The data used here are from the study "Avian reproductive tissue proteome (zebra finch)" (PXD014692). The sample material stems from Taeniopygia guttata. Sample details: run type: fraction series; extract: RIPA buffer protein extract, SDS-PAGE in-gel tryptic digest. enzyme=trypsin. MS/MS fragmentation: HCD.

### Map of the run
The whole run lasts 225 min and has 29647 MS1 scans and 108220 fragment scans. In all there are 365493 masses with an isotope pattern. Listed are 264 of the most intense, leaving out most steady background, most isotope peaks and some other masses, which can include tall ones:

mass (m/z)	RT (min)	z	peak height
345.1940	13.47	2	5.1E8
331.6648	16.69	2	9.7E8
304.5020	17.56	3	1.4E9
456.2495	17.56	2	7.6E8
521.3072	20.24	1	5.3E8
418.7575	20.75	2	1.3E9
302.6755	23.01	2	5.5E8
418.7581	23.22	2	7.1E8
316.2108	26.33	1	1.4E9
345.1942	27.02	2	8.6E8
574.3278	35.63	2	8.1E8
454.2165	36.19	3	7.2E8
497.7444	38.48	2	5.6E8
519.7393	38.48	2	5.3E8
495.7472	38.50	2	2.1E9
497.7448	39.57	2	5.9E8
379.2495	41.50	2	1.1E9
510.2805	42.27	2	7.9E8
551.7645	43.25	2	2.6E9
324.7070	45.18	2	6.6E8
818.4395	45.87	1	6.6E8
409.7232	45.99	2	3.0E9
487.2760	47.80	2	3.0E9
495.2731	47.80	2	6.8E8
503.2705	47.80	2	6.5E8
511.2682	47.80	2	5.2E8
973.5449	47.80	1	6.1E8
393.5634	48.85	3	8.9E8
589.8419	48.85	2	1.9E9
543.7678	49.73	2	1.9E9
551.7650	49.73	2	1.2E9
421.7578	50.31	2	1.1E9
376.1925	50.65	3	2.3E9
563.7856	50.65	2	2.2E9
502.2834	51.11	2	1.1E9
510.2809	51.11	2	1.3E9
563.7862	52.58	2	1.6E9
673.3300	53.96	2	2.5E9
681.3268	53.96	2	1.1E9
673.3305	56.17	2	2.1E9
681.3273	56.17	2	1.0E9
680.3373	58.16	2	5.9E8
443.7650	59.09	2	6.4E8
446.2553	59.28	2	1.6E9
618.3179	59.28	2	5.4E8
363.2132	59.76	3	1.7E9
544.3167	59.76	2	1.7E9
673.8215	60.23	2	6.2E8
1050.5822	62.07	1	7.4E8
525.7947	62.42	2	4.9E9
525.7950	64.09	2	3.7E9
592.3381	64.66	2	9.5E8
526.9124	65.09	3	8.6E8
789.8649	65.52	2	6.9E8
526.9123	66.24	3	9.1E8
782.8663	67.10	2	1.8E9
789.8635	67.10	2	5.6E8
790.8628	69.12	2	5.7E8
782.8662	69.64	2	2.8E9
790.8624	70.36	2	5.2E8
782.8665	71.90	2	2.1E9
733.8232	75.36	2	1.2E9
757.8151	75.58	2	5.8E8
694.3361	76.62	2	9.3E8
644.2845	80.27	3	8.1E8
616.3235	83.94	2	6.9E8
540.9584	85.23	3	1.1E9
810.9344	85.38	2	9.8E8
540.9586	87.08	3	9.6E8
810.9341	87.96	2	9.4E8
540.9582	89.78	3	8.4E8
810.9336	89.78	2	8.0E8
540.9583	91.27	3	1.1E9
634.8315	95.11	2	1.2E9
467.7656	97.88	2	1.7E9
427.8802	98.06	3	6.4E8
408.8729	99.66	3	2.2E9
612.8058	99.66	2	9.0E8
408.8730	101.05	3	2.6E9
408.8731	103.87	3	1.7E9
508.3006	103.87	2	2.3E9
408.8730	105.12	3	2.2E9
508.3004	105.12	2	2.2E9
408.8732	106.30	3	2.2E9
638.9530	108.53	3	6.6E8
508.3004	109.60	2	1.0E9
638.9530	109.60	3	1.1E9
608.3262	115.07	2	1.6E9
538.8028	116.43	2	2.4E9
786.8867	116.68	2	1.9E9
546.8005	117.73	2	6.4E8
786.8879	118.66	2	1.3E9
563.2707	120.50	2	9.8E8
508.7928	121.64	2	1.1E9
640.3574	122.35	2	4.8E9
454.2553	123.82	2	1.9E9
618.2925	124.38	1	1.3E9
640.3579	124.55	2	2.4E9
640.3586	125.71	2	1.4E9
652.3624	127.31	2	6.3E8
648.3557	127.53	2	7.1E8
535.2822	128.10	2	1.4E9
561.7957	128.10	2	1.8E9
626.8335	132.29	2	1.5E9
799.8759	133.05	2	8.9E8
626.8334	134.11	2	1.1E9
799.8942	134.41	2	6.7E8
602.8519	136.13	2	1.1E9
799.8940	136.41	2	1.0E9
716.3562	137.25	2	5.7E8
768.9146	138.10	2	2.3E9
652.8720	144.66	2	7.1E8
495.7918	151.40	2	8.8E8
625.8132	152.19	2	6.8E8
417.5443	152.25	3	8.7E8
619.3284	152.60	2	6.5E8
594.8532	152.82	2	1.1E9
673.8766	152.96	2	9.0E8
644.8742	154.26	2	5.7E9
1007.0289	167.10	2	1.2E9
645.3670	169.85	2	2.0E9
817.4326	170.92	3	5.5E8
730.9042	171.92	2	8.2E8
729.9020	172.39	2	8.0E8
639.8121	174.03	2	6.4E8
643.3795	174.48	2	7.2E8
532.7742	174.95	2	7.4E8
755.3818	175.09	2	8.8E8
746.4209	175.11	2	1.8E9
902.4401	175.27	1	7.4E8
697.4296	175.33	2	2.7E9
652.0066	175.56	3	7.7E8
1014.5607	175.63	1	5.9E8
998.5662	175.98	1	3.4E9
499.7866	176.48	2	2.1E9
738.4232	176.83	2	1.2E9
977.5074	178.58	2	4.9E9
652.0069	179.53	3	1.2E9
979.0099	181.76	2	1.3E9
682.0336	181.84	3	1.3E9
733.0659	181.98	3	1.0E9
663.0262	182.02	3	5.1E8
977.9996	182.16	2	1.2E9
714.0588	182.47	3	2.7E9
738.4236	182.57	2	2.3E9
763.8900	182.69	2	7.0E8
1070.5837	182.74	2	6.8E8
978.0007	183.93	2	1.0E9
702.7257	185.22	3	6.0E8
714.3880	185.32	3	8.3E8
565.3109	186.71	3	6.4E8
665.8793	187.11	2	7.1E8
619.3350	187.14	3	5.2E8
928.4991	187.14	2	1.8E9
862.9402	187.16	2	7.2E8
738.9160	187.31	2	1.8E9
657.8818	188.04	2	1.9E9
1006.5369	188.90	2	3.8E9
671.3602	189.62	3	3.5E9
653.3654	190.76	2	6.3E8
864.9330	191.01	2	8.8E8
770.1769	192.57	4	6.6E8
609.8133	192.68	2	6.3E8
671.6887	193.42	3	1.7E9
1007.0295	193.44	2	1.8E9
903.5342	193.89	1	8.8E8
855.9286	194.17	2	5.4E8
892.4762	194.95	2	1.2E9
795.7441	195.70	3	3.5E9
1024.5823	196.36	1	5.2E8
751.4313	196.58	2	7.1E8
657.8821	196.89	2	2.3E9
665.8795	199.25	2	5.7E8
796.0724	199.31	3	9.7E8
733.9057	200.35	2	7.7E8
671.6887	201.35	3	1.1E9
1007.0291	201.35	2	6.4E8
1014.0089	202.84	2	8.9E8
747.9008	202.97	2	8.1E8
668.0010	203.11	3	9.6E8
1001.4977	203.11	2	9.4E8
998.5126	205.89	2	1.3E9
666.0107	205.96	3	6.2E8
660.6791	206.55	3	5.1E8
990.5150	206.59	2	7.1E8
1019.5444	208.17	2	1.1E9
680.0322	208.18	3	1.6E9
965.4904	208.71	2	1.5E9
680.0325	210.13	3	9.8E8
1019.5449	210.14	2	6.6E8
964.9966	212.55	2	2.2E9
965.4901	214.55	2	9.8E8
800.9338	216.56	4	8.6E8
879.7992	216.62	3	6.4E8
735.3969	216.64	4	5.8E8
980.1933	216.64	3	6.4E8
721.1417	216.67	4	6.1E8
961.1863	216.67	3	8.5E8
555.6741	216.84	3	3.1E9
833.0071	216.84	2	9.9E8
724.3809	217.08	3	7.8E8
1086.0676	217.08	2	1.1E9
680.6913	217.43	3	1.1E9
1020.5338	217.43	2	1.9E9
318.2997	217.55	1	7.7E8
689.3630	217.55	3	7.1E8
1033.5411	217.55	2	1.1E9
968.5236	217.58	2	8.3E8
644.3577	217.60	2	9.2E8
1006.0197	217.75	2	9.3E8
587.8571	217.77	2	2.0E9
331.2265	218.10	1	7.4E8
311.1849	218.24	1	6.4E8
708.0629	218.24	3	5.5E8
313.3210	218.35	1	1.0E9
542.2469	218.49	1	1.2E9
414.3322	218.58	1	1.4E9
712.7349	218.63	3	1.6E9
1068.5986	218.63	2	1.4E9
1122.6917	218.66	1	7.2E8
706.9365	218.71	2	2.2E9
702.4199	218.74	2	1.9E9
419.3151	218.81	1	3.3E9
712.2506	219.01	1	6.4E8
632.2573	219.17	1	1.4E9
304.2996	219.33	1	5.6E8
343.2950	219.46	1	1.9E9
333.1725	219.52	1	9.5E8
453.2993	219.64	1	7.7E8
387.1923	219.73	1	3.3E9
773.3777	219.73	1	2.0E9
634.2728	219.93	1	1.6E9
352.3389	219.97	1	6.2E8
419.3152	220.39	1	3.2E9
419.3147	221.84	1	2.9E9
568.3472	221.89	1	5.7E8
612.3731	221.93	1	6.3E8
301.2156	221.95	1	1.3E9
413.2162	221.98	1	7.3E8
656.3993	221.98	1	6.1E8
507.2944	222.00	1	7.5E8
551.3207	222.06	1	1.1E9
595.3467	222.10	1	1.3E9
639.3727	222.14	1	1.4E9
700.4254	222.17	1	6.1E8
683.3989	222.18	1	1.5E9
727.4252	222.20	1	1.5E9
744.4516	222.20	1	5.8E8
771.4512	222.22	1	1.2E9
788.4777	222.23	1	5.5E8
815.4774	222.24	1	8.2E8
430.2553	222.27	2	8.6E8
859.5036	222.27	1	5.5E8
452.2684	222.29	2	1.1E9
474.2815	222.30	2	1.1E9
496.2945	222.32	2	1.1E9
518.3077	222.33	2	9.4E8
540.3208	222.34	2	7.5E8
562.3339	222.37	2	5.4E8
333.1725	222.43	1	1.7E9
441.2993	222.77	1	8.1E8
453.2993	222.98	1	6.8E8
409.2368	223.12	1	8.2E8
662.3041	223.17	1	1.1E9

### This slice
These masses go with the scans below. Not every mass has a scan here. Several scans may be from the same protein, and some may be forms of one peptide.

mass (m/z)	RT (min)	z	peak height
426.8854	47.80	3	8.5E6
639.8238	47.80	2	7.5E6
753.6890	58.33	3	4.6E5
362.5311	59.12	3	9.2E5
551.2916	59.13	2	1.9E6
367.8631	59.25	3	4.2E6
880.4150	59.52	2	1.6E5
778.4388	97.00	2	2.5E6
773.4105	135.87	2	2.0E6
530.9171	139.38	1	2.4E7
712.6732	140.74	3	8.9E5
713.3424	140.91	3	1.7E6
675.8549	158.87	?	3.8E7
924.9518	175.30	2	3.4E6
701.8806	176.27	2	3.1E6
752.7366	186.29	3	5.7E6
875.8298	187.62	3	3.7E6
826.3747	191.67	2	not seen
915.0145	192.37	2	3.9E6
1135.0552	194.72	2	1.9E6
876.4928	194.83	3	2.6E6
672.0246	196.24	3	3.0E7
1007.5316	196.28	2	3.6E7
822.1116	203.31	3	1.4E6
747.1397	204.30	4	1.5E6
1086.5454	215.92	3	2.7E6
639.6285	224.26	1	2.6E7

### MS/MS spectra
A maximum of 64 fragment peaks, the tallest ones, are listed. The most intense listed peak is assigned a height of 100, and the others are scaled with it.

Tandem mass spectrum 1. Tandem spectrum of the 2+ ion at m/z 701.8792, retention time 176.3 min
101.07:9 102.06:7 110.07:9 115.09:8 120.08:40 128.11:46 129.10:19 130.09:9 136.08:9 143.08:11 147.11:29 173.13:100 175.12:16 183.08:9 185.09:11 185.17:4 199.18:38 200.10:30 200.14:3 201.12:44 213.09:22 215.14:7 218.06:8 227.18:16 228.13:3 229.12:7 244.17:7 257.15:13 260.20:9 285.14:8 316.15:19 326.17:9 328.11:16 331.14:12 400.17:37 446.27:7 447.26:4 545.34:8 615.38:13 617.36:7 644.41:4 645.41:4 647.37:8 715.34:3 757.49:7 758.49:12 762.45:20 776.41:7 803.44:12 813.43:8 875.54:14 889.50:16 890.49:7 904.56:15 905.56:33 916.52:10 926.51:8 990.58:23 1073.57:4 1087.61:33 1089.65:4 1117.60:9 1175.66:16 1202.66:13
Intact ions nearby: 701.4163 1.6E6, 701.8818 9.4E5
Shortlist: {"SLDPDLFNQILK": "99%"}
Protein: RNA polymerase II-associated protein 3 (RPAP3, H0Z728)
Annotated peaks: 147.11 y_1+, 260.20 y_2+, 615.38 y_5+, 762.45 y_6+, 875.54 y_7+, 1087.61 y_9+, 201.12 b_2+, 316.15 b_3+, 129.10 y_1-H2O+, 130.09 y_1-NH3+, 173.13 a_2+, 326.17 internal LDP, 328.11 internal DPD, 715.34 internal PDLFNQ, 101.07 imm(Q), 120.08 imm(F)

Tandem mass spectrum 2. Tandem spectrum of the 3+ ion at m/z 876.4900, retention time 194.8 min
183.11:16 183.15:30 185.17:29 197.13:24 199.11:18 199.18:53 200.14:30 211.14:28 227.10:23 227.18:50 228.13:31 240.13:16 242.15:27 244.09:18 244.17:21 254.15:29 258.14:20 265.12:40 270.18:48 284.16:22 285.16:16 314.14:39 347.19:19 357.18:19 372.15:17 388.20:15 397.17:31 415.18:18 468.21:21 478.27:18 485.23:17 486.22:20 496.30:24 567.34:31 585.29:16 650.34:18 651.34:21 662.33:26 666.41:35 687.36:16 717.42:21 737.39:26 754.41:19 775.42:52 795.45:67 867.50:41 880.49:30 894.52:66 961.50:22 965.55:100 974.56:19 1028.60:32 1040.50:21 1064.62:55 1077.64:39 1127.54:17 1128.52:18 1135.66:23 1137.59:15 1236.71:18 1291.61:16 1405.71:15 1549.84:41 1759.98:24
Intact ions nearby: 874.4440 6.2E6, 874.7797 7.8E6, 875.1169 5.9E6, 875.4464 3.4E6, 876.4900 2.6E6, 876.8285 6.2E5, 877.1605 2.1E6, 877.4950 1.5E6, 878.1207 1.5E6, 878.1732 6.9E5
Shortlist: {"VGLIQNEIPLPTDTAVAVQ[Deamidated]VAALHR picked at isotope +1": "75%"}
Protein: Beta-ureidopropionase (UPB1, H0ZIG8), if the peptide is right
Annotated peaks: 496.30 y_4+, 567.34 y_5+, 666.41 y_6+, 795.45 y_7+, 894.52 y_8+, 965.55 y_9+, 1064.62 y_10+, 1135.66 y_11+, 1236.71 y_12+, 1549.84 y_15+, 775.42 y_15++, 1759.98 y_17+, 880.49 y_17++, 270.18 b_3+, 754.41 b_7+, 867.50 b_8+, 1077.64 b_10+, 737.39 b_7-NH3+, 183.15 internal IP-CO, 199.11 internal PT, 199.18 internal LI-CO, 211.14 internal IP, 227.18 internal LI, 242.15 internal IQ, 244.09 internal NE, 314.14 internal PTD, 357.18 internal NEI, 486.22 internal PTDTA, 585.29 internal PTDTAV

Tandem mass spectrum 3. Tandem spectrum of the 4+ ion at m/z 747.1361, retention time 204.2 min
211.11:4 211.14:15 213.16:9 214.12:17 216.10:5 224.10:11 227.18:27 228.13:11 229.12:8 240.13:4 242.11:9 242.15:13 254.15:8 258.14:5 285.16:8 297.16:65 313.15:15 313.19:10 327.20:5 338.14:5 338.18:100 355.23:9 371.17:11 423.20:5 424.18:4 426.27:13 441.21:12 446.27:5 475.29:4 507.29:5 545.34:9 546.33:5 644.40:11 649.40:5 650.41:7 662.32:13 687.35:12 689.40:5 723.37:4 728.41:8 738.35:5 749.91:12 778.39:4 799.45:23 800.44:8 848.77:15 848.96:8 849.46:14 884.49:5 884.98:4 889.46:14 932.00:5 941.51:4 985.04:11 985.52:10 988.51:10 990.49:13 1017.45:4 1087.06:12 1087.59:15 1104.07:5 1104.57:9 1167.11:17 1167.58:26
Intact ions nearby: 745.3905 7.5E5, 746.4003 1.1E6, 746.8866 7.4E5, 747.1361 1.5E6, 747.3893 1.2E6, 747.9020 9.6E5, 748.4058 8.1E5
Shortlist: {"GSPAQPLC[Carbamidomethyl]GFSNAVVQILRLHGVEDYR picked at isotope +2": "98%"}
Protein: Glutaredoxin-related protein 5, mitochondrial (GLRX5, A0A674GGC7)
Annotated peaks: 338.18 y_2+, 738.35 y_6+, 749.91 y_12++, 799.45 y_13++, 848.96 y_14++, 884.49 y_15++, 941.51 y_16++, 985.04 y_17++, 1087.06 y_19++, 1167.11 y_20++, 778.39 y_20+++, 242.11 b_3+, 313.15 b_4+, 441.21 b_5+, 224.10 b_3-H2O+, 423.20 b_5-H2O+, 424.18 b_5-NH3+, 214.12 a_3+, 285.16 a_4+, 297.16 internal PAQ, 327.20 internal VVQ, 355.23 internal QIL, 371.17 internal PLC[Carbamidomethyl], 507.29 internal PAQPL, 849.46 y_14++ iso1

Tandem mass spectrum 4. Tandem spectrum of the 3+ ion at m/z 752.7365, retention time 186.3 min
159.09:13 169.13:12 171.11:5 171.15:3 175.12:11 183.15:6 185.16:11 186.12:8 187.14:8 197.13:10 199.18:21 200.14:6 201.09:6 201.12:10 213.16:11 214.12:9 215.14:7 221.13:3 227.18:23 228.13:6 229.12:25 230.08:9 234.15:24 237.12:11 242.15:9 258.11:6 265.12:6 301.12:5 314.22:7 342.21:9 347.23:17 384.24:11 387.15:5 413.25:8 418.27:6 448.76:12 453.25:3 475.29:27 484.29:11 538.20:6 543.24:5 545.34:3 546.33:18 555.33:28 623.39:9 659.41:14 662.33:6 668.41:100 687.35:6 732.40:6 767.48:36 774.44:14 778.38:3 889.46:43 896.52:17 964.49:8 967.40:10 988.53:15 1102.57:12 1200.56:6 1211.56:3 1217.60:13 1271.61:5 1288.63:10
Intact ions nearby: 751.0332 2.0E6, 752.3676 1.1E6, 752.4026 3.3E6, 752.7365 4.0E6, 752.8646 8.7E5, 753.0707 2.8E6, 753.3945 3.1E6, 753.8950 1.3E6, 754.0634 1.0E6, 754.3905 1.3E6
Shortlist: {"LQVVGRAGTGVDNVDVEAATRK picked at isotope +1": "70%", "LQ[Deamidated]VVGRAGTGVDNVDVEAATRK": "15%"}
Either deamidation, or the instrument picked a heavier isotope.
Protein: D-3-phosphoglycerate dehydrogenase (PHGDH, A0A674G9X8)
Annotated peaks (top candidate): 475.29 y_4+, 546.33 y_5+, 774.44 y_7+, 889.46 y_8+, 988.53 y_9+, 1102.57 y_10+, 1217.60 y_11+, 687.35 y_13++, 242.15 b_2+, 1200.56 y_11-NH3+

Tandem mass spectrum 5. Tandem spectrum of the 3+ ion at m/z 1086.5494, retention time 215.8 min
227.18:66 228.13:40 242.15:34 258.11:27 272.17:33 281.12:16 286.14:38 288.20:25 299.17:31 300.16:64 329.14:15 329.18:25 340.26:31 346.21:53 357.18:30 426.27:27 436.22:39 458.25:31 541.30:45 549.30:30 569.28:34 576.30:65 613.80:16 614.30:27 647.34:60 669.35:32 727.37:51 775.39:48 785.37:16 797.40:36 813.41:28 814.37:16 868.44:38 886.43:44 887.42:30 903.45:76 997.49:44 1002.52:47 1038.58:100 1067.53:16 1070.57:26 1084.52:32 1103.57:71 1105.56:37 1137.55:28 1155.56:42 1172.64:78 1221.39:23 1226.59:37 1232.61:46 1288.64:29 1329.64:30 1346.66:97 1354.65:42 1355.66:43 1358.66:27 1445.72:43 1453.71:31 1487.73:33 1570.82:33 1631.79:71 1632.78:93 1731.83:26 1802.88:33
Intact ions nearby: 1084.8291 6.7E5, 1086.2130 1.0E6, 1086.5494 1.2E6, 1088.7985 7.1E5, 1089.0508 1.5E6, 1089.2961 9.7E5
Shortlist: {"GGIVDEGALLRALQSGQC[Carbamidomethyl]GGAALDVFTQEPPK picked at isotope +3": "10%", "GGIVDEGALLRALQSGQ[Deamidated]C[Carbamidomethyl]GGAALDVFTQEPPK picked at isotope +2": "10%", "GGIVDEGALLRALQ[Deamidated]SGQC[Carbamidomethyl]GGAALDVFTQEPPK picked at isotope +2": "10%", "GGIVDEGALLRALQSGQC[Carbamidomethyl]GGAALDVFTQ[Deamidated]EPPK picked at isotope +2": "10%"}
Either deamidation, or the instrument picked a heavier isotope.
Protein: D-3-phosphoglycerate dehydrogenase (PHGDH, A0A674G9X8), if the peptide is right
Annotated peaks (top candidate): 1570.82 y_30++, 228.13 b_3+, 541.30 b_11++, 1155.56 b_24++, 1355.66 y_13-NH3+, 997.49 b_21-NH3++

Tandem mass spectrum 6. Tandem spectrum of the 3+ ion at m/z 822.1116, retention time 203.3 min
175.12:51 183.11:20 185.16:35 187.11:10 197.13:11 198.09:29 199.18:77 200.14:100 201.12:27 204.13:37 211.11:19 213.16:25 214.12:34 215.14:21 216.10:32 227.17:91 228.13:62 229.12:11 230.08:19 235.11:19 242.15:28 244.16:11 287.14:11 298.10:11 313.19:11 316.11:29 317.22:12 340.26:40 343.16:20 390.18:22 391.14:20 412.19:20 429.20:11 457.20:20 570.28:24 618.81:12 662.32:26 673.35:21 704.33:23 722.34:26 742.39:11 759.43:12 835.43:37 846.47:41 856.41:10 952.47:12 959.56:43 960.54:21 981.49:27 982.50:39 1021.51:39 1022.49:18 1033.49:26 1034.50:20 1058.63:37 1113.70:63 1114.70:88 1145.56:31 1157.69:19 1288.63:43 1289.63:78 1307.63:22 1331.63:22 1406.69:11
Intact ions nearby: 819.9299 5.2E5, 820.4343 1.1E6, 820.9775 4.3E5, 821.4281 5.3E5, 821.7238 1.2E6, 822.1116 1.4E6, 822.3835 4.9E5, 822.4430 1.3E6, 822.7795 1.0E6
Shortlist: {"DELHGGILWNTAVVISNSGALLGK": "99%"}
Protein: Beta-ureidopropionase (UPB1, H0ZIG8)
Annotated peaks: 204.13 y_2+, 317.22 y_3+, 759.43 y_8+, 846.47 y_9+, 959.56 y_10+, 1058.63 y_11+, 1157.69 y_12+, 722.34 b_7+, 835.43 b_8+, 1021.51 b_9+, 618.81 b_11++, 1307.63 b_12+, 1406.69 b_13+, 982.50 b_19++, 187.11 y_2-NH3+, 704.33 b_7-H2O+, 1289.63 b_12-H2O+, 198.09 internal SGA-H2O, 216.10 internal SGA, 228.13 internal GGI, 242.15 internal GAL, 287.14 internal NTA

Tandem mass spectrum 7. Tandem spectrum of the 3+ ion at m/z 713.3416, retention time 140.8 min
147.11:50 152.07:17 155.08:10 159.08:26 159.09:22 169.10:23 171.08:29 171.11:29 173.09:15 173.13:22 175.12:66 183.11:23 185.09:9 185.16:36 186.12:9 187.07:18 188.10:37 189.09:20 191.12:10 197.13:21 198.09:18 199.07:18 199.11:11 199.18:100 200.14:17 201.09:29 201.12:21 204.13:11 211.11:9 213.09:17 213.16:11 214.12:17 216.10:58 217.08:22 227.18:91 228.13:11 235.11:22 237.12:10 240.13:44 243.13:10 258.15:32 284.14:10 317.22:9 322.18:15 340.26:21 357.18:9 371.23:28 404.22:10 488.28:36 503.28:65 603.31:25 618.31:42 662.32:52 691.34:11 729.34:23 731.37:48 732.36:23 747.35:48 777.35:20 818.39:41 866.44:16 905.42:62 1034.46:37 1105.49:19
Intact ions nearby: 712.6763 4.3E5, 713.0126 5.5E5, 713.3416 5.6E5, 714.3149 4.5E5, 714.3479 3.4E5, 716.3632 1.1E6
Shortlist: {"EKLPWTEFAESAEDGPTTK picked at isotope +2": "99%"}
Protein: Beta-ureidopropionase (UPB1, H0ZIG8)
Annotated peaks: 147.11 y_1+, 503.28 y_5+, 618.31 y_6+, 747.35 y_7+, 818.39 y_8+, 905.42 y_9+, 1034.46 y_10+, 1105.49 y_11+, 258.15 b_2+, 371.23 b_3+, 729.34 y_7-H2O+, 240.13 b_2-H2O+, 866.44 b_7-H2O+, 159.09 imm(W)

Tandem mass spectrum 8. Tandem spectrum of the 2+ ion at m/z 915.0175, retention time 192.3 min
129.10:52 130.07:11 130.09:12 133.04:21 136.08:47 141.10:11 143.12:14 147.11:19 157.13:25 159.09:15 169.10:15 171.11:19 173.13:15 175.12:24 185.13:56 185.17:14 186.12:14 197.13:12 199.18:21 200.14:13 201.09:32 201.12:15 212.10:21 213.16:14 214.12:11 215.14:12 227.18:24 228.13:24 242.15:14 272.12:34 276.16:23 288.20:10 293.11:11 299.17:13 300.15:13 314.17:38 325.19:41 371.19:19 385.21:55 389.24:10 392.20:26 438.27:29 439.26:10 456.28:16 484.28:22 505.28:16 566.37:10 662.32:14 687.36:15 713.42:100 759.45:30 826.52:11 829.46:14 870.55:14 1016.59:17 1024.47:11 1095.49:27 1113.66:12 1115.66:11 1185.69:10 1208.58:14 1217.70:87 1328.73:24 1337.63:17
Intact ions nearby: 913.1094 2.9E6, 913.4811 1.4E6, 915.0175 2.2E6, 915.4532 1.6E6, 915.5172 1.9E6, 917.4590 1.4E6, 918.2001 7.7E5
Shortlist: {"LAEAVQPFFIPNIIKE": "99%"}
Protein: Beta-ureidopropionase (UPB1, H0ZIG8)
Annotated peaks: 276.16 y_2+, 389.24 y_3+, 713.42 y_6+, 1217.70 y_10+, 185.13 b_2+, 314.17 b_3+, 385.21 b_4+, 484.28 b_5+, 1328.73 y_11-NH3+, 157.13 a_2+, 456.28 a_5+, 272.12 internal AEA, 299.17 internal AVQ, 300.15 internal EAV, 325.19 internal VQP, 371.19 internal AEAV, 392.20 internal PFF, 438.27 internal IPNI, 505.28 internal PFFI, 566.37 internal PNIIK

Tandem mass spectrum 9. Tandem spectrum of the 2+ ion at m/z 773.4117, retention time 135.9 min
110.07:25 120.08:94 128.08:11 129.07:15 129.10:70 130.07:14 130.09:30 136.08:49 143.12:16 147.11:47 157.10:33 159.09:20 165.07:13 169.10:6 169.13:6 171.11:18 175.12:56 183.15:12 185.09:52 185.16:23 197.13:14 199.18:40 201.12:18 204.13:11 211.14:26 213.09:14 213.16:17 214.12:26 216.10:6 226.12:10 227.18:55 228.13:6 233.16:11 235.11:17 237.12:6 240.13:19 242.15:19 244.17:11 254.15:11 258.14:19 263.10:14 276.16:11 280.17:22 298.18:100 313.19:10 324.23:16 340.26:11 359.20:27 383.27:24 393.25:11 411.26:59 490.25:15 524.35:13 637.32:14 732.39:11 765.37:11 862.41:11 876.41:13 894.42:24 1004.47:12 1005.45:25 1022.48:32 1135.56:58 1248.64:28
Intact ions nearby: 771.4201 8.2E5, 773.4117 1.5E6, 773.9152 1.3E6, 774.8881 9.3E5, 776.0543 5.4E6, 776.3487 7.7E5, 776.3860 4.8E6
Shortlist: {"SPLLIQEQFDVEK": "99%"}
Protein: Mitochondrial antiviral signaling protein (MAVS, H0ZL16)
Annotated peaks: 147.11 y_1+, 276.16 y_2+, 490.25 y_4+, 637.32 y_5+, 765.37 y_6+, 894.42 y_7+, 1022.48 y_8+, 1135.56 y_9+, 1248.64 y_10+, 185.09 b_2+, 298.18 b_3+, 411.26 b_4+, 524.35 b_5+, 129.10 y_1-H2O+, 130.09 y_1-NH3+, 258.14 y_2-H2O+, 876.41 y_7-H2O+, 1004.47 y_8-H2O+, 1005.45 y_8-NH3+, 280.17 b_3-H2O+, 393.25 b_4-H2O+, 157.10 a_2+, 383.27 a_4+, 183.15 internal PL-CO, 199.18 internal LL-CO, 211.14 internal PL, 227.18 internal LL, 235.11 internal FD-CO, 242.15 internal IQ, 263.10 internal FD, 324.23 internal PLL, 340.26 internal LLI, 120.08 imm(F)

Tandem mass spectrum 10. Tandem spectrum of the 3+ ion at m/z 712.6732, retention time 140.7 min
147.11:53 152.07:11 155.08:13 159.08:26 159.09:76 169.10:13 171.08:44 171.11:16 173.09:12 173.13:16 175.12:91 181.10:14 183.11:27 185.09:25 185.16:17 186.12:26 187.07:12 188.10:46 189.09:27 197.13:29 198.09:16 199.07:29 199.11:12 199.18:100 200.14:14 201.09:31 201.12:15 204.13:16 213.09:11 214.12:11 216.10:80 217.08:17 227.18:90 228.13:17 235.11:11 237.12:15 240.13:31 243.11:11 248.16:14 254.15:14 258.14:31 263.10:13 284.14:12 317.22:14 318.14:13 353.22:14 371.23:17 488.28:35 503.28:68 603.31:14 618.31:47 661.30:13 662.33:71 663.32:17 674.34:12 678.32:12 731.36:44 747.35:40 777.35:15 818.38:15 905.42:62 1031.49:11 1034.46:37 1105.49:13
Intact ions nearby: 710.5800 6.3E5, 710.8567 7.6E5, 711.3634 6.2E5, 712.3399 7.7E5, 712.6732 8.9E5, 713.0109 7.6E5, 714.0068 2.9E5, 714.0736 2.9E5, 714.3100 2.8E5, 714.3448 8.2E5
Shortlist: {"EKLPWTEFAESAEDGPTTK": "99%"}
Protein: Beta-ureidopropionase (UPB1, H0ZIG8)
Annotated peaks: 147.11 y_1+, 248.16 y_2+, 503.28 y_5+, 618.31 y_6+, 747.35 y_7+, 818.38 y_8+, 905.42 y_9+, 1034.46 y_10+, 1105.49 y_11+, 258.14 b_2+, 371.23 b_3+, 240.13 b_2-H2O+, 353.22 b_3-H2O+, 159.09 imm(W)

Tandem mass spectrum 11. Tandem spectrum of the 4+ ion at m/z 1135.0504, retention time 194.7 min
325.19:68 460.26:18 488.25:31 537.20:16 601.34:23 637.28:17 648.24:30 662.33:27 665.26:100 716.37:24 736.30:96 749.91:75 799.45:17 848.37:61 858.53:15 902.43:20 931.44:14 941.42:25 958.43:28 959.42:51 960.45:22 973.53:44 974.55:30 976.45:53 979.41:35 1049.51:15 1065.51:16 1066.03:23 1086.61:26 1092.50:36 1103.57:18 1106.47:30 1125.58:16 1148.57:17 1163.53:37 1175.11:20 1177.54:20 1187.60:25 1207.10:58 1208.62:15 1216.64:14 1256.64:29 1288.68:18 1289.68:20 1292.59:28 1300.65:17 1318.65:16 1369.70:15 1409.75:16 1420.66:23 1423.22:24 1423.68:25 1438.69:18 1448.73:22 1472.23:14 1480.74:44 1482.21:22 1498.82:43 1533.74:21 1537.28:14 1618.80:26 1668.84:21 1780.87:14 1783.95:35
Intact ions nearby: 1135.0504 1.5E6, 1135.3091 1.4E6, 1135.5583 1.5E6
Shortlist: {"NYSNWPTIPQVYLN[Deamidated]GEFVGGC[Carbamidomethyl]DILLQM[Oxidation]HQNGDLVEELKK picked at isotope +1": "90%"}
Protein: Glutaredoxin-related protein 5, mitochondrial (GLRX5, A0A674GGC7)
Annotated peaks: 858.53 y_7+, 325.19 y_8+++, 1409.75 y_12+, 1207.10 y_21++, 1256.64 y_22++, 1423.22 y_25++, 1480.74 y_26++, 1537.28 y_27++, 1618.80 y_28++, 1780.87 y_31++, 1187.60 y_31+++, 665.26 b_5+, 976.45 b_8+, 1300.65 b_11+, 1175.11 y_21-CH4SO++, 1448.73 y_26-CH4SO++, 1472.23 y_26-NH3++, 648.24 b_5-NH3+, 958.43 b_8-H2O+, 959.42 b_8-NH3+, 637.28 a_5+, 488.25 internal PQVY, 601.34 internal PQVYL, 716.37 internal PQVYLN[Deamidated]

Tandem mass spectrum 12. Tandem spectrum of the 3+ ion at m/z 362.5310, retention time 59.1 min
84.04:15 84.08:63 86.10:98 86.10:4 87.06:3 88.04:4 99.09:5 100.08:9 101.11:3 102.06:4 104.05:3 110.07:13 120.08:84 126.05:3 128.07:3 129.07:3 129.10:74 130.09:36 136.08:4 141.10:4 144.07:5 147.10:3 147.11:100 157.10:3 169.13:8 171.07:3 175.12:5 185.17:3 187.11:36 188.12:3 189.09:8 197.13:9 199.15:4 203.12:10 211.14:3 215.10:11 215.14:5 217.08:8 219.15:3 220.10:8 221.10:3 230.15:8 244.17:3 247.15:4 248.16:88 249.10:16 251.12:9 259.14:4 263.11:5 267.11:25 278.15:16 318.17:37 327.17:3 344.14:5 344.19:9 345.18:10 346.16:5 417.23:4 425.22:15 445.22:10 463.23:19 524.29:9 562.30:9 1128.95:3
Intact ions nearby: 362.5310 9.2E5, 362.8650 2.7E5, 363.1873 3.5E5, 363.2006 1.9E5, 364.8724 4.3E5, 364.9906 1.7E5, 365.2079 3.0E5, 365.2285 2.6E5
Shortlist: {"EHPVVVFMK": "99%"}
Protein: Glutaredoxin-related protein 5, mitochondrial (GLRX5, A0A674GGC7)
Annotated peaks: 147.11 y_1+, 278.15 y_2+, 425.22 y_3+, 524.29 y_4+, 267.11 b_2+, 463.23 b_4+, 562.30 b_5+, 129.10 y_1-H2O+, 130.09 y_1-NH3+, 249.10 b_2-H2O+, 445.22 b_4-H2O+, 102.06 a_1+, 84.04 imm(E-H2O), 84.08 imm(K-NH3), 101.11 imm(K), 104.05 imm(M), 110.07 imm(H), 120.08 imm(F)

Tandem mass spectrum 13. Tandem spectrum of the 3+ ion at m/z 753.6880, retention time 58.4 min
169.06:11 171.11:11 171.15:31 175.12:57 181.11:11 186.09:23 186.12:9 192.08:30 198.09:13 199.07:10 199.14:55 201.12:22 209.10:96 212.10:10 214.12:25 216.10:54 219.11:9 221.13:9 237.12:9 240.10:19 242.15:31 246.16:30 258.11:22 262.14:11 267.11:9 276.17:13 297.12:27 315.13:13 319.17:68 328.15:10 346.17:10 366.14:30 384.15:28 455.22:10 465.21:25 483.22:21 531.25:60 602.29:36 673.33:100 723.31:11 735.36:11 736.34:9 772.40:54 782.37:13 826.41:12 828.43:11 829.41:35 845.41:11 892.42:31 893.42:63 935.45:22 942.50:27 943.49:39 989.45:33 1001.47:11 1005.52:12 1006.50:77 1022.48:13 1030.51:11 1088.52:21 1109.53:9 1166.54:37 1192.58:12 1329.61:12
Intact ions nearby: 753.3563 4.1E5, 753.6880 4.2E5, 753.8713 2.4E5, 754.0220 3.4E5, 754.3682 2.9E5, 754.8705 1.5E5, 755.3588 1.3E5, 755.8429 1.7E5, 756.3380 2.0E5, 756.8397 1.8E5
Shortlist: {"AHHELGHFYGSSYVAAPDGSR picked at isotope +1": "99%"}
Protein: Beta-ureidopropionase (UPB1, H0ZIG8)
Annotated peaks: 175.12 y_1+, 319.17 y_3+, 531.25 y_5+, 602.29 y_6+, 673.33 y_7+, 772.40 y_8+, 935.45 y_9+, 1022.48 y_10+, 1109.53 y_11+, 1166.54 y_12+, 1329.61 y_13+, 892.42 y_17++, 209.10 b_2+, 346.17 b_3+, 782.37 b_7+, 328.15 b_3-H2O+, 181.11 a_2+, 242.15 internal VAA

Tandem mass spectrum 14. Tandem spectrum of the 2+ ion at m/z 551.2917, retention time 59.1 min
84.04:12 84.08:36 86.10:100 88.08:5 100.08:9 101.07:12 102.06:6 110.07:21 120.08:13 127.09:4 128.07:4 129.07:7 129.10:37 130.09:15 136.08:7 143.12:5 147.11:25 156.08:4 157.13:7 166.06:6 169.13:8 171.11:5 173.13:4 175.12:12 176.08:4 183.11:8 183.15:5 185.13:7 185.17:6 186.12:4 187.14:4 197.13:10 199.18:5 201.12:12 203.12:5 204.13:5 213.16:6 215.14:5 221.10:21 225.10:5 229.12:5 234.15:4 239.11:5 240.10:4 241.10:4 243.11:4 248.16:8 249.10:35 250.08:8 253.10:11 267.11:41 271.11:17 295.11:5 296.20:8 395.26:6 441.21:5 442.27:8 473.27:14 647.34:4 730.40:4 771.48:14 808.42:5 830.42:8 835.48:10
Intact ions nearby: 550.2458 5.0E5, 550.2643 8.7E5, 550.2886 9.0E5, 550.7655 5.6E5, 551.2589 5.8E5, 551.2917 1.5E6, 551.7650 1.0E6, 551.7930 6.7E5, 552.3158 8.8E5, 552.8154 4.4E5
Relative to scan 12, this peptide measures about 16.00 Da heavier. Shared peaks include that scan's b_2+ and y_1+. Shifted by that mass: scan 12's y_3+ to 441.21.
Shortlist: {"EHPVVVFM[Oxidation]K": "98%"}
Protein: Glutaredoxin-related protein 5, mitochondrial (GLRX5, A0A674GGC7)
Annotated peaks: 147.11 y_1+, 441.21 y_3+, 835.48 y_7+, 267.11 b_2+, 808.42 b_7+, 129.10 y_1-H2O+, 130.09 y_1-NH3+, 771.48 y_7-CH4SO+, 249.10 b_2-H2O+, 102.06 a_1+, 239.11 a_2+, 296.20 internal PVV, 395.26 internal PVVV, 84.04 imm(E-H2O), 84.08 imm(K-NH3), 110.07 imm(H), 120.08 imm(F)

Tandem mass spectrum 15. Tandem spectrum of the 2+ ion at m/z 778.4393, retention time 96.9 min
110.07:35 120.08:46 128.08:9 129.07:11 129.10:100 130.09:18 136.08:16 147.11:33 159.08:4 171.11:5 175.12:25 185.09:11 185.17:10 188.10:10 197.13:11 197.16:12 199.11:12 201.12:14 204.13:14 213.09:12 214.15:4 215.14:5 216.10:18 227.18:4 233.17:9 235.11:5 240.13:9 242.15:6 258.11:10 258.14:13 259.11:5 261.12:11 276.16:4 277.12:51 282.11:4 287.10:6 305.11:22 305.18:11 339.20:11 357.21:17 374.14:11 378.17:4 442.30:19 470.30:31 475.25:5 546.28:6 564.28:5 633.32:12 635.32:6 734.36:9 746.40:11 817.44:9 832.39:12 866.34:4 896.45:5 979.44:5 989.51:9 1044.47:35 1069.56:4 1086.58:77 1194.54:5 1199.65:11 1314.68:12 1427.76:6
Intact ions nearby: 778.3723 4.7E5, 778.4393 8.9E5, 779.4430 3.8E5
Shortlist: {"KLDLPTAALSAAQEK": "99%"}
Protein: Beta-ureidopropionase (UPB1, H0ZIG8)
Annotated peaks: 147.11 y_1+, 276.16 y_2+, 475.25 y_4+, 546.28 y_5+, 633.32 y_6+, 746.40 y_7+, 817.44 y_8+, 989.51 y_10+, 1086.58 y_11+, 1199.65 y_12+, 1314.68 y_13+, 1427.76 y_14+, 357.21 b_3+, 470.30 b_4+, 129.10 y_1-H2O+, 130.09 y_1-NH3+, 258.14 y_2-H2O+, 1069.56 y_11-NH3+, 339.20 b_3-H2O+, 442.30 a_4+

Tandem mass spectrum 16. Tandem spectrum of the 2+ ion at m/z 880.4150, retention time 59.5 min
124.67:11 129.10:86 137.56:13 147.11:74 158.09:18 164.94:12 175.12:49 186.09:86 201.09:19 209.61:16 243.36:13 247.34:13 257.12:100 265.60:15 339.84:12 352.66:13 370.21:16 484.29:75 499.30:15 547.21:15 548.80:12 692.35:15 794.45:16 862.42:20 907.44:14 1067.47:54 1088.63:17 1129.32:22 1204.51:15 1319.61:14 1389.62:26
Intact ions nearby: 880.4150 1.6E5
Shortlist: {"NAAIANHC[Carbamidomethyl]FTC[Carbamidomethyl]PINR picked at isotope +1": "99%"}
Protein: Beta-ureidopropionase (UPB1, H0ZIG8)
Annotated peaks: 175.12 y_1+, 499.30 y_4+, 907.44 y_7+, 1067.47 y_8+, 1389.62 y_11+, 186.09 b_2+, 257.12 b_3+, 370.21 b_4+, 692.35 b_7+, 158.09 a_2+

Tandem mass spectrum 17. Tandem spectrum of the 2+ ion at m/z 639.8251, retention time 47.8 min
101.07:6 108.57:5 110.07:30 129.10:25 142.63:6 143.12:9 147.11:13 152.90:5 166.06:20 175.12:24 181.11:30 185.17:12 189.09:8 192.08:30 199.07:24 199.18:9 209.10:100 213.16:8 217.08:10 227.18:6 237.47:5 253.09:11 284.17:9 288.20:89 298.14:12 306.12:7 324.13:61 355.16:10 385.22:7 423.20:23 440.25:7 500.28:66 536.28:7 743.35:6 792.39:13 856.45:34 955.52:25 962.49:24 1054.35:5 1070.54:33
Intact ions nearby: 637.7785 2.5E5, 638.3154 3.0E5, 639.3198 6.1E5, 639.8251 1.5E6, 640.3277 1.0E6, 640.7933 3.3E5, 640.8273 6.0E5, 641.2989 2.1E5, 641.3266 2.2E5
Shortlist: {"AHDVLQDPDLR": "99%"}
Protein: Glutaredoxin-related protein 5, mitochondrial (GLRX5, A0A674GGC7)
Annotated peaks: 175.12 y_1+, 288.20 y_2+, 500.28 y_4+, 856.45 y_7+, 955.52 y_8+, 1070.54 y_9+, 209.10 b_2+, 324.13 b_3+, 423.20 b_4+, 536.28 b_5+, 385.22 y_3-H2O+, 306.12 b_3-H2O+, 181.11 a_2+, 185.17 internal VL-CO, 213.16 internal VL, 253.09 internal HD, 101.07 imm(Q), 110.07 imm(H)

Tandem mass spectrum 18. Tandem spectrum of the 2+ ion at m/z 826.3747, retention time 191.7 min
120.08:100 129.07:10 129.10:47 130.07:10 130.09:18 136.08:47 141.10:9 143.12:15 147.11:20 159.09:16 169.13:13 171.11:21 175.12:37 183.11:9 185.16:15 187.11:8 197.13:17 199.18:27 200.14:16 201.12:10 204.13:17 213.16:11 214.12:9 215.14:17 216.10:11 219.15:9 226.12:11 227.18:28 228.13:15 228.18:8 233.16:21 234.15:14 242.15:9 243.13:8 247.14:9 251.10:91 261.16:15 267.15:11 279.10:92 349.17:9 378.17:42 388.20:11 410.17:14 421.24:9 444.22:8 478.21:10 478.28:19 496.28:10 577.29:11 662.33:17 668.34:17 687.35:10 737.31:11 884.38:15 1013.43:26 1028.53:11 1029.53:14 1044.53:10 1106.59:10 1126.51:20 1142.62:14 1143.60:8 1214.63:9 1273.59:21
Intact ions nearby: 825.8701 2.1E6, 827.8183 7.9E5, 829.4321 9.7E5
Shortlist: no reliable match

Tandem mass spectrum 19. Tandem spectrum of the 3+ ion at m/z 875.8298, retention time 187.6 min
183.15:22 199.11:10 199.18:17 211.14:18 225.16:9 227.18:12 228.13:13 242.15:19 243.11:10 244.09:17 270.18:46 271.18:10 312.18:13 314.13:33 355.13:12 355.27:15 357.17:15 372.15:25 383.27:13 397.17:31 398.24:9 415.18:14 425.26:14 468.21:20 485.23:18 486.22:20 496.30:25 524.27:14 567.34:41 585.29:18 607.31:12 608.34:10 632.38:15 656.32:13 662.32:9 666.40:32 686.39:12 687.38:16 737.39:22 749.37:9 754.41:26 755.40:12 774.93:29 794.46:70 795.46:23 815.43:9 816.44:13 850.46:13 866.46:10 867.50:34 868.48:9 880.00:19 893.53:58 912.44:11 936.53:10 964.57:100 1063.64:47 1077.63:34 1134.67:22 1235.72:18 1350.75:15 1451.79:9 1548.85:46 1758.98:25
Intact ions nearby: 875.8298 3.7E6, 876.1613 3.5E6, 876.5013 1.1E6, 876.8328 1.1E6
Shortlist: {"VGLIQNEIPLPTDTAVAVQVAALHR": "99%"}
Protein: Beta-ureidopropionase (UPB1, H0ZIG8)
Annotated peaks: 312.18 y_2+, 425.26 y_3+, 496.30 y_4+, 567.34 y_5+, 666.40 y_6+, 794.46 y_7+, 893.53 y_8+, 964.57 y_9+, 1063.64 y_10+, 1134.67 y_11+, 1235.72 y_12+, 1350.75 y_13+, 1451.79 y_14+, 1548.85 y_15+, 774.93 y_15++, 1758.98 y_17+, 880.00 y_17++, 936.53 y_18++, 270.18 b_3+, 383.27 b_4+, 754.41 b_7+, 867.50 b_8+, 1077.63 b_10+, 608.34 b_6-NH3+, 737.39 b_7-NH3+, 850.46 b_8-NH3+, 355.27 a_4+, 183.15 internal IP-CO, 199.11 internal PT, 199.18 internal LI-CO, 211.14 internal IP, 227.18 internal LI, 228.13 internal VQ, 242.15 internal IQ, 243.11 internal QN, 244.09 internal NE, 314.13 internal PTD, 357.17 internal NEI, 372.15 internal QNE, 398.24 internal VAVQ, 415.18 internal PTDT, 485.23 internal IQNE, 486.22 internal PTDTA, 524.27 internal PLPTD, 585.29 internal PTDTAV

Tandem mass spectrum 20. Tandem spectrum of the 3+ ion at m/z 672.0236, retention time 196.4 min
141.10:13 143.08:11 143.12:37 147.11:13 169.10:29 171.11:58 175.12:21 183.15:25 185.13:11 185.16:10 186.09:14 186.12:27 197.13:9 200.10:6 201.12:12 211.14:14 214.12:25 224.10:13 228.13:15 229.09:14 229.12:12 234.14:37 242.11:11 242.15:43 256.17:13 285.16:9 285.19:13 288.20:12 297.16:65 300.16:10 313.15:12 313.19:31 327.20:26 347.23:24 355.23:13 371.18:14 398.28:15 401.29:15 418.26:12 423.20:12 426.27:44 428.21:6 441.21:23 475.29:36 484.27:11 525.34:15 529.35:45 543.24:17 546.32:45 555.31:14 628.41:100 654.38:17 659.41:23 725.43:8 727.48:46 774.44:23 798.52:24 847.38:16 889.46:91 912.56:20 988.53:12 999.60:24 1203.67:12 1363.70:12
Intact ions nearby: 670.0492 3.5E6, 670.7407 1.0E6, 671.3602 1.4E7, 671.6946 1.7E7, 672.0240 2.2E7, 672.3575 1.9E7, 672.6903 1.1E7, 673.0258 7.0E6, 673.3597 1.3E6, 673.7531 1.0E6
Shortlist: {"GSPAQPLC[Carbamidomethyl]GFSNAVVQILR": "99%"}
Protein: Glutaredoxin-related protein 5, mitochondrial (GLRX5, A0A674GGC7)
Annotated peaks: 175.12 y_1+, 288.20 y_2+, 401.29 y_3+, 529.35 y_4+, 628.41 y_5+, 727.48 y_6+, 798.52 y_7+, 912.56 y_8+, 999.60 y_9+, 1203.67 y_11+, 1363.70 y_12+, 242.11 b_3+, 313.15 b_4+, 441.21 b_5+, 224.10 b_3-H2O+, 423.20 b_5-H2O+, 214.12 a_3+, 285.16 a_4+, 297.16 internal PAQ, 327.20 internal VVQ, 355.23 internal QIL, 371.18 internal PLC[Carbamidomethyl]
Likely co-fragmented peptide: VAAALVEAANNVDDLAGALSK, charge 3, m/z 671.36; its peaks: 147.11 y_1+, 171.11 b_2+, 234.14 y_2+, 242.15 b_3+, 313.19 b_4+, 347.23 y_3+, 418.26 y_4+, 426.27 b_5+, 475.29 y_5+, 525.34 b_6+, 546.32 y_6+, 654.38 b_7+, 659.41 y_7+, 774.44 y_8+, 889.46 y_9+, 988.53 y_10+

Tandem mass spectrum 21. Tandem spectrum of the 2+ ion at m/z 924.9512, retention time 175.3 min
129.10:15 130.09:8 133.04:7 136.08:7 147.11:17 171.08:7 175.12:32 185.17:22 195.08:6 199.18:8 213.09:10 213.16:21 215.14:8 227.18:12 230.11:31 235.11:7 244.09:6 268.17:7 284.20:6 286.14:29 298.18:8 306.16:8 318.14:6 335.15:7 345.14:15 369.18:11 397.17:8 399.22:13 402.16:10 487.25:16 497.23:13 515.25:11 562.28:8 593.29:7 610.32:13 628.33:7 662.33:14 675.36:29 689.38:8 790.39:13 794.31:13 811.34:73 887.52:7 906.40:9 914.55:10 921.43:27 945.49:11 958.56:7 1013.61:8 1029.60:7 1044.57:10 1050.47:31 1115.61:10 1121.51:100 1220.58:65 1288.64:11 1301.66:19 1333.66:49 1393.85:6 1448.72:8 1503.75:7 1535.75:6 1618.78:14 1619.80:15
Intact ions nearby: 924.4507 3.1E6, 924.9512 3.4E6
Shortlist: {"TQDGLLVAEMDLNLC[Carbamidomethyl]R picked at isotope +1": "99%"}
Protein: Beta-ureidopropionase (UPB1, H0ZIG8)
Annotated peaks: 175.12 y_1+, 335.15 y_2+, 562.28 y_4+, 675.36 y_5+, 790.39 y_6+, 921.43 y_7+, 1050.47 y_8+, 1121.51 y_9+, 1220.58 y_10+, 1333.66 y_11+, 1618.78 y_14+, 230.11 b_2+, 345.14 b_3+, 402.16 b_4+, 515.25 b_5+, 628.33 b_6+, 213.09 b_2-NH3+, 497.23 b_5-H2O+, 610.32 b_6-H2O+, 487.25 a_5+, 185.17 internal LV-CO, 199.18 internal LL-CO, 213.16 internal LV, 227.18 internal LL, 244.09 internal QD, 284.20 internal GLL, 286.14 internal DGL, 399.22 internal DGLL, 133.04 imm(C(cam))

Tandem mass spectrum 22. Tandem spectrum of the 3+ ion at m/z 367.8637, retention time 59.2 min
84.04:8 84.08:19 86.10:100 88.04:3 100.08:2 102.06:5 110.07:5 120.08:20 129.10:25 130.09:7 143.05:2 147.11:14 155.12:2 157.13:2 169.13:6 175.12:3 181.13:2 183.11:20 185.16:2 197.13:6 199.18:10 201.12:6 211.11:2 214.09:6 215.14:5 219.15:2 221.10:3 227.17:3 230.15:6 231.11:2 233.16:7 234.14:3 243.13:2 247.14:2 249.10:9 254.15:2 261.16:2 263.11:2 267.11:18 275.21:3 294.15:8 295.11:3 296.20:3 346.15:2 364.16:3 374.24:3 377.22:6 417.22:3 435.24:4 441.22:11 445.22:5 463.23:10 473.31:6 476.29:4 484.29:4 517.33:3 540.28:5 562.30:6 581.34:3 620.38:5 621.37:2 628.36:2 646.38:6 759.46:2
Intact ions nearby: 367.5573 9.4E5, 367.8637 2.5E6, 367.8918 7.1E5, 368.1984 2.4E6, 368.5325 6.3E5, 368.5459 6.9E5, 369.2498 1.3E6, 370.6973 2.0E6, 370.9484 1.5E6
The same neutral mass as scan 14, in a different charge state and at about the same time. Shared peaks include scan 14's b_2+, y_1+ and y_3+.
Shortlist: {"EHPVVVFM[Oxidation]K": "99%"}
Protein: Glutaredoxin-related protein 5, mitochondrial (GLRX5, A0A674GGC7)
Annotated peaks: 147.11 y_1+, 294.15 y_2+, 441.22 y_3+, 540.28 y_4+, 267.11 b_2+, 364.16 b_3+, 463.23 b_4+, 562.30 b_5+, 129.10 y_1-H2O+, 130.09 y_1-NH3+, 230.15 y_2-CH4SO+, 377.22 y_3-CH4SO+, 476.29 y_4-CH4SO+, 249.10 b_2-H2O+, 346.15 b_3-H2O+, 445.22 b_4-H2O+, 102.06 a_1+, 435.24 a_4+, 296.20 internal PVV, 84.04 imm(E-H2O), 84.08 imm(K-NH3), 110.07 imm(H), 120.08 imm(F)

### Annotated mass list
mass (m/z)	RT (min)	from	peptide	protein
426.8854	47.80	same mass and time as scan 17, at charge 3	AHDVLQDPDLR	GLRX5
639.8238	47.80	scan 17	AHDVLQDPDLR	GLRX5
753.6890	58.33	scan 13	AHHELGHFYGSSYVAAPDGSR picked at isotope +1	UPB1
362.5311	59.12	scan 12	EHPVVVFMK	GLRX5
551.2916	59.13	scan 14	EHPVVVFM[Oxidation]K	GLRX5
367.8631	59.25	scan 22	EHPVVVFM[Oxidation]K	GLRX5
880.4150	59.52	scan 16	NAAIANHC[Carbamidomethyl]FTC[Carbamidomethyl]PINR picked at isotope +1	UPB1
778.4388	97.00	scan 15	KLDLPTAALSAAQEK	UPB1
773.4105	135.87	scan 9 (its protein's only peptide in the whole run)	SPLLIQEQFDVEK	MAVS (rests on one peptide)
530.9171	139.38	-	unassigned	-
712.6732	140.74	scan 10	EKLPWTEFAESAEDGPTTK	UPB1
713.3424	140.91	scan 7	EKLPWTEFAESAEDGPTTK picked at isotope +2	UPB1
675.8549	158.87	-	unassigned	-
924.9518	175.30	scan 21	TQDGLLVAEMDLNLC[Carbamidomethyl]R picked at isotope +1	UPB1
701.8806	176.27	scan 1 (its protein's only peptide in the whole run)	SLDPDLFNQILK	RPAP3 (rests on one peptide)
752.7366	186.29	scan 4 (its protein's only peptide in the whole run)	LQVVGRAGTGVDNVDVEAATRK picked at isotope +1 (uncertain)	PHGDH (rests on one peptide)
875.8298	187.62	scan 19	VGLIQNEIPLPTDTAVAVQVAALHR	UPB1
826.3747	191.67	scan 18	unassigned	-
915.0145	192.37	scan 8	LAEAVQPFFIPNIIKE	UPB1
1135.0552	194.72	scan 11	NYSNWPTIPQVYLN[Deamidated]GEFVGGC[Carbamidomethyl]DILLQM[Oxidation]HQNGDLVEELKK picked at isotope +1	GLRX5
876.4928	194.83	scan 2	VGLIQNEIPLPTDTAVAVQ[Deamidated]VAALHR picked at isotope +1 (uncertain)	UPB1, if the peptide is right
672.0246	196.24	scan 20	GSPAQPLC[Carbamidomethyl]GFSNAVVQILR	GLRX5
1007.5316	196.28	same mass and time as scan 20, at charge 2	GSPAQPLC[Carbamidomethyl]GFSNAVVQILR	GLRX5
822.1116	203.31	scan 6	DELHGGILWNTAVVISNSGALLGK	UPB1
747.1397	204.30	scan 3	GSPAQPLC[Carbamidomethyl]GFSNAVVQILRLHGVEDYR picked at isotope +2	GLRX5
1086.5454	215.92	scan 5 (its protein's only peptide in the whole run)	GGIVDEGALLRALQSGQC[Carbamidomethyl]GGAALDVFTQEPPK picked at isotope +3 (only a guess)	PHGDH, if the peptide is right (rests on one peptide)
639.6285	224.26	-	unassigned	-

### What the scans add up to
- Scans 3, 11, 12, 14, 17, 20 and 22: 5 peptides of Glutaredoxin-related protein 5, mitochondrial (GLRX5, A0A674GGC7). These scans cover residues 56-102 and 107-145 of its 162 residues.
- Scans 6, 7, 8, 10, 13, 15, 16, 19 and 21: 8 peptides of Beta-ureidopropionase (UPB1, H0ZIG8). These scans cover residues 118-132, 156-180, 213-231, 252-275, 356-370, 388-408, 415-430 and 451-466 of its 466 residues. Scan 2 may belong here too.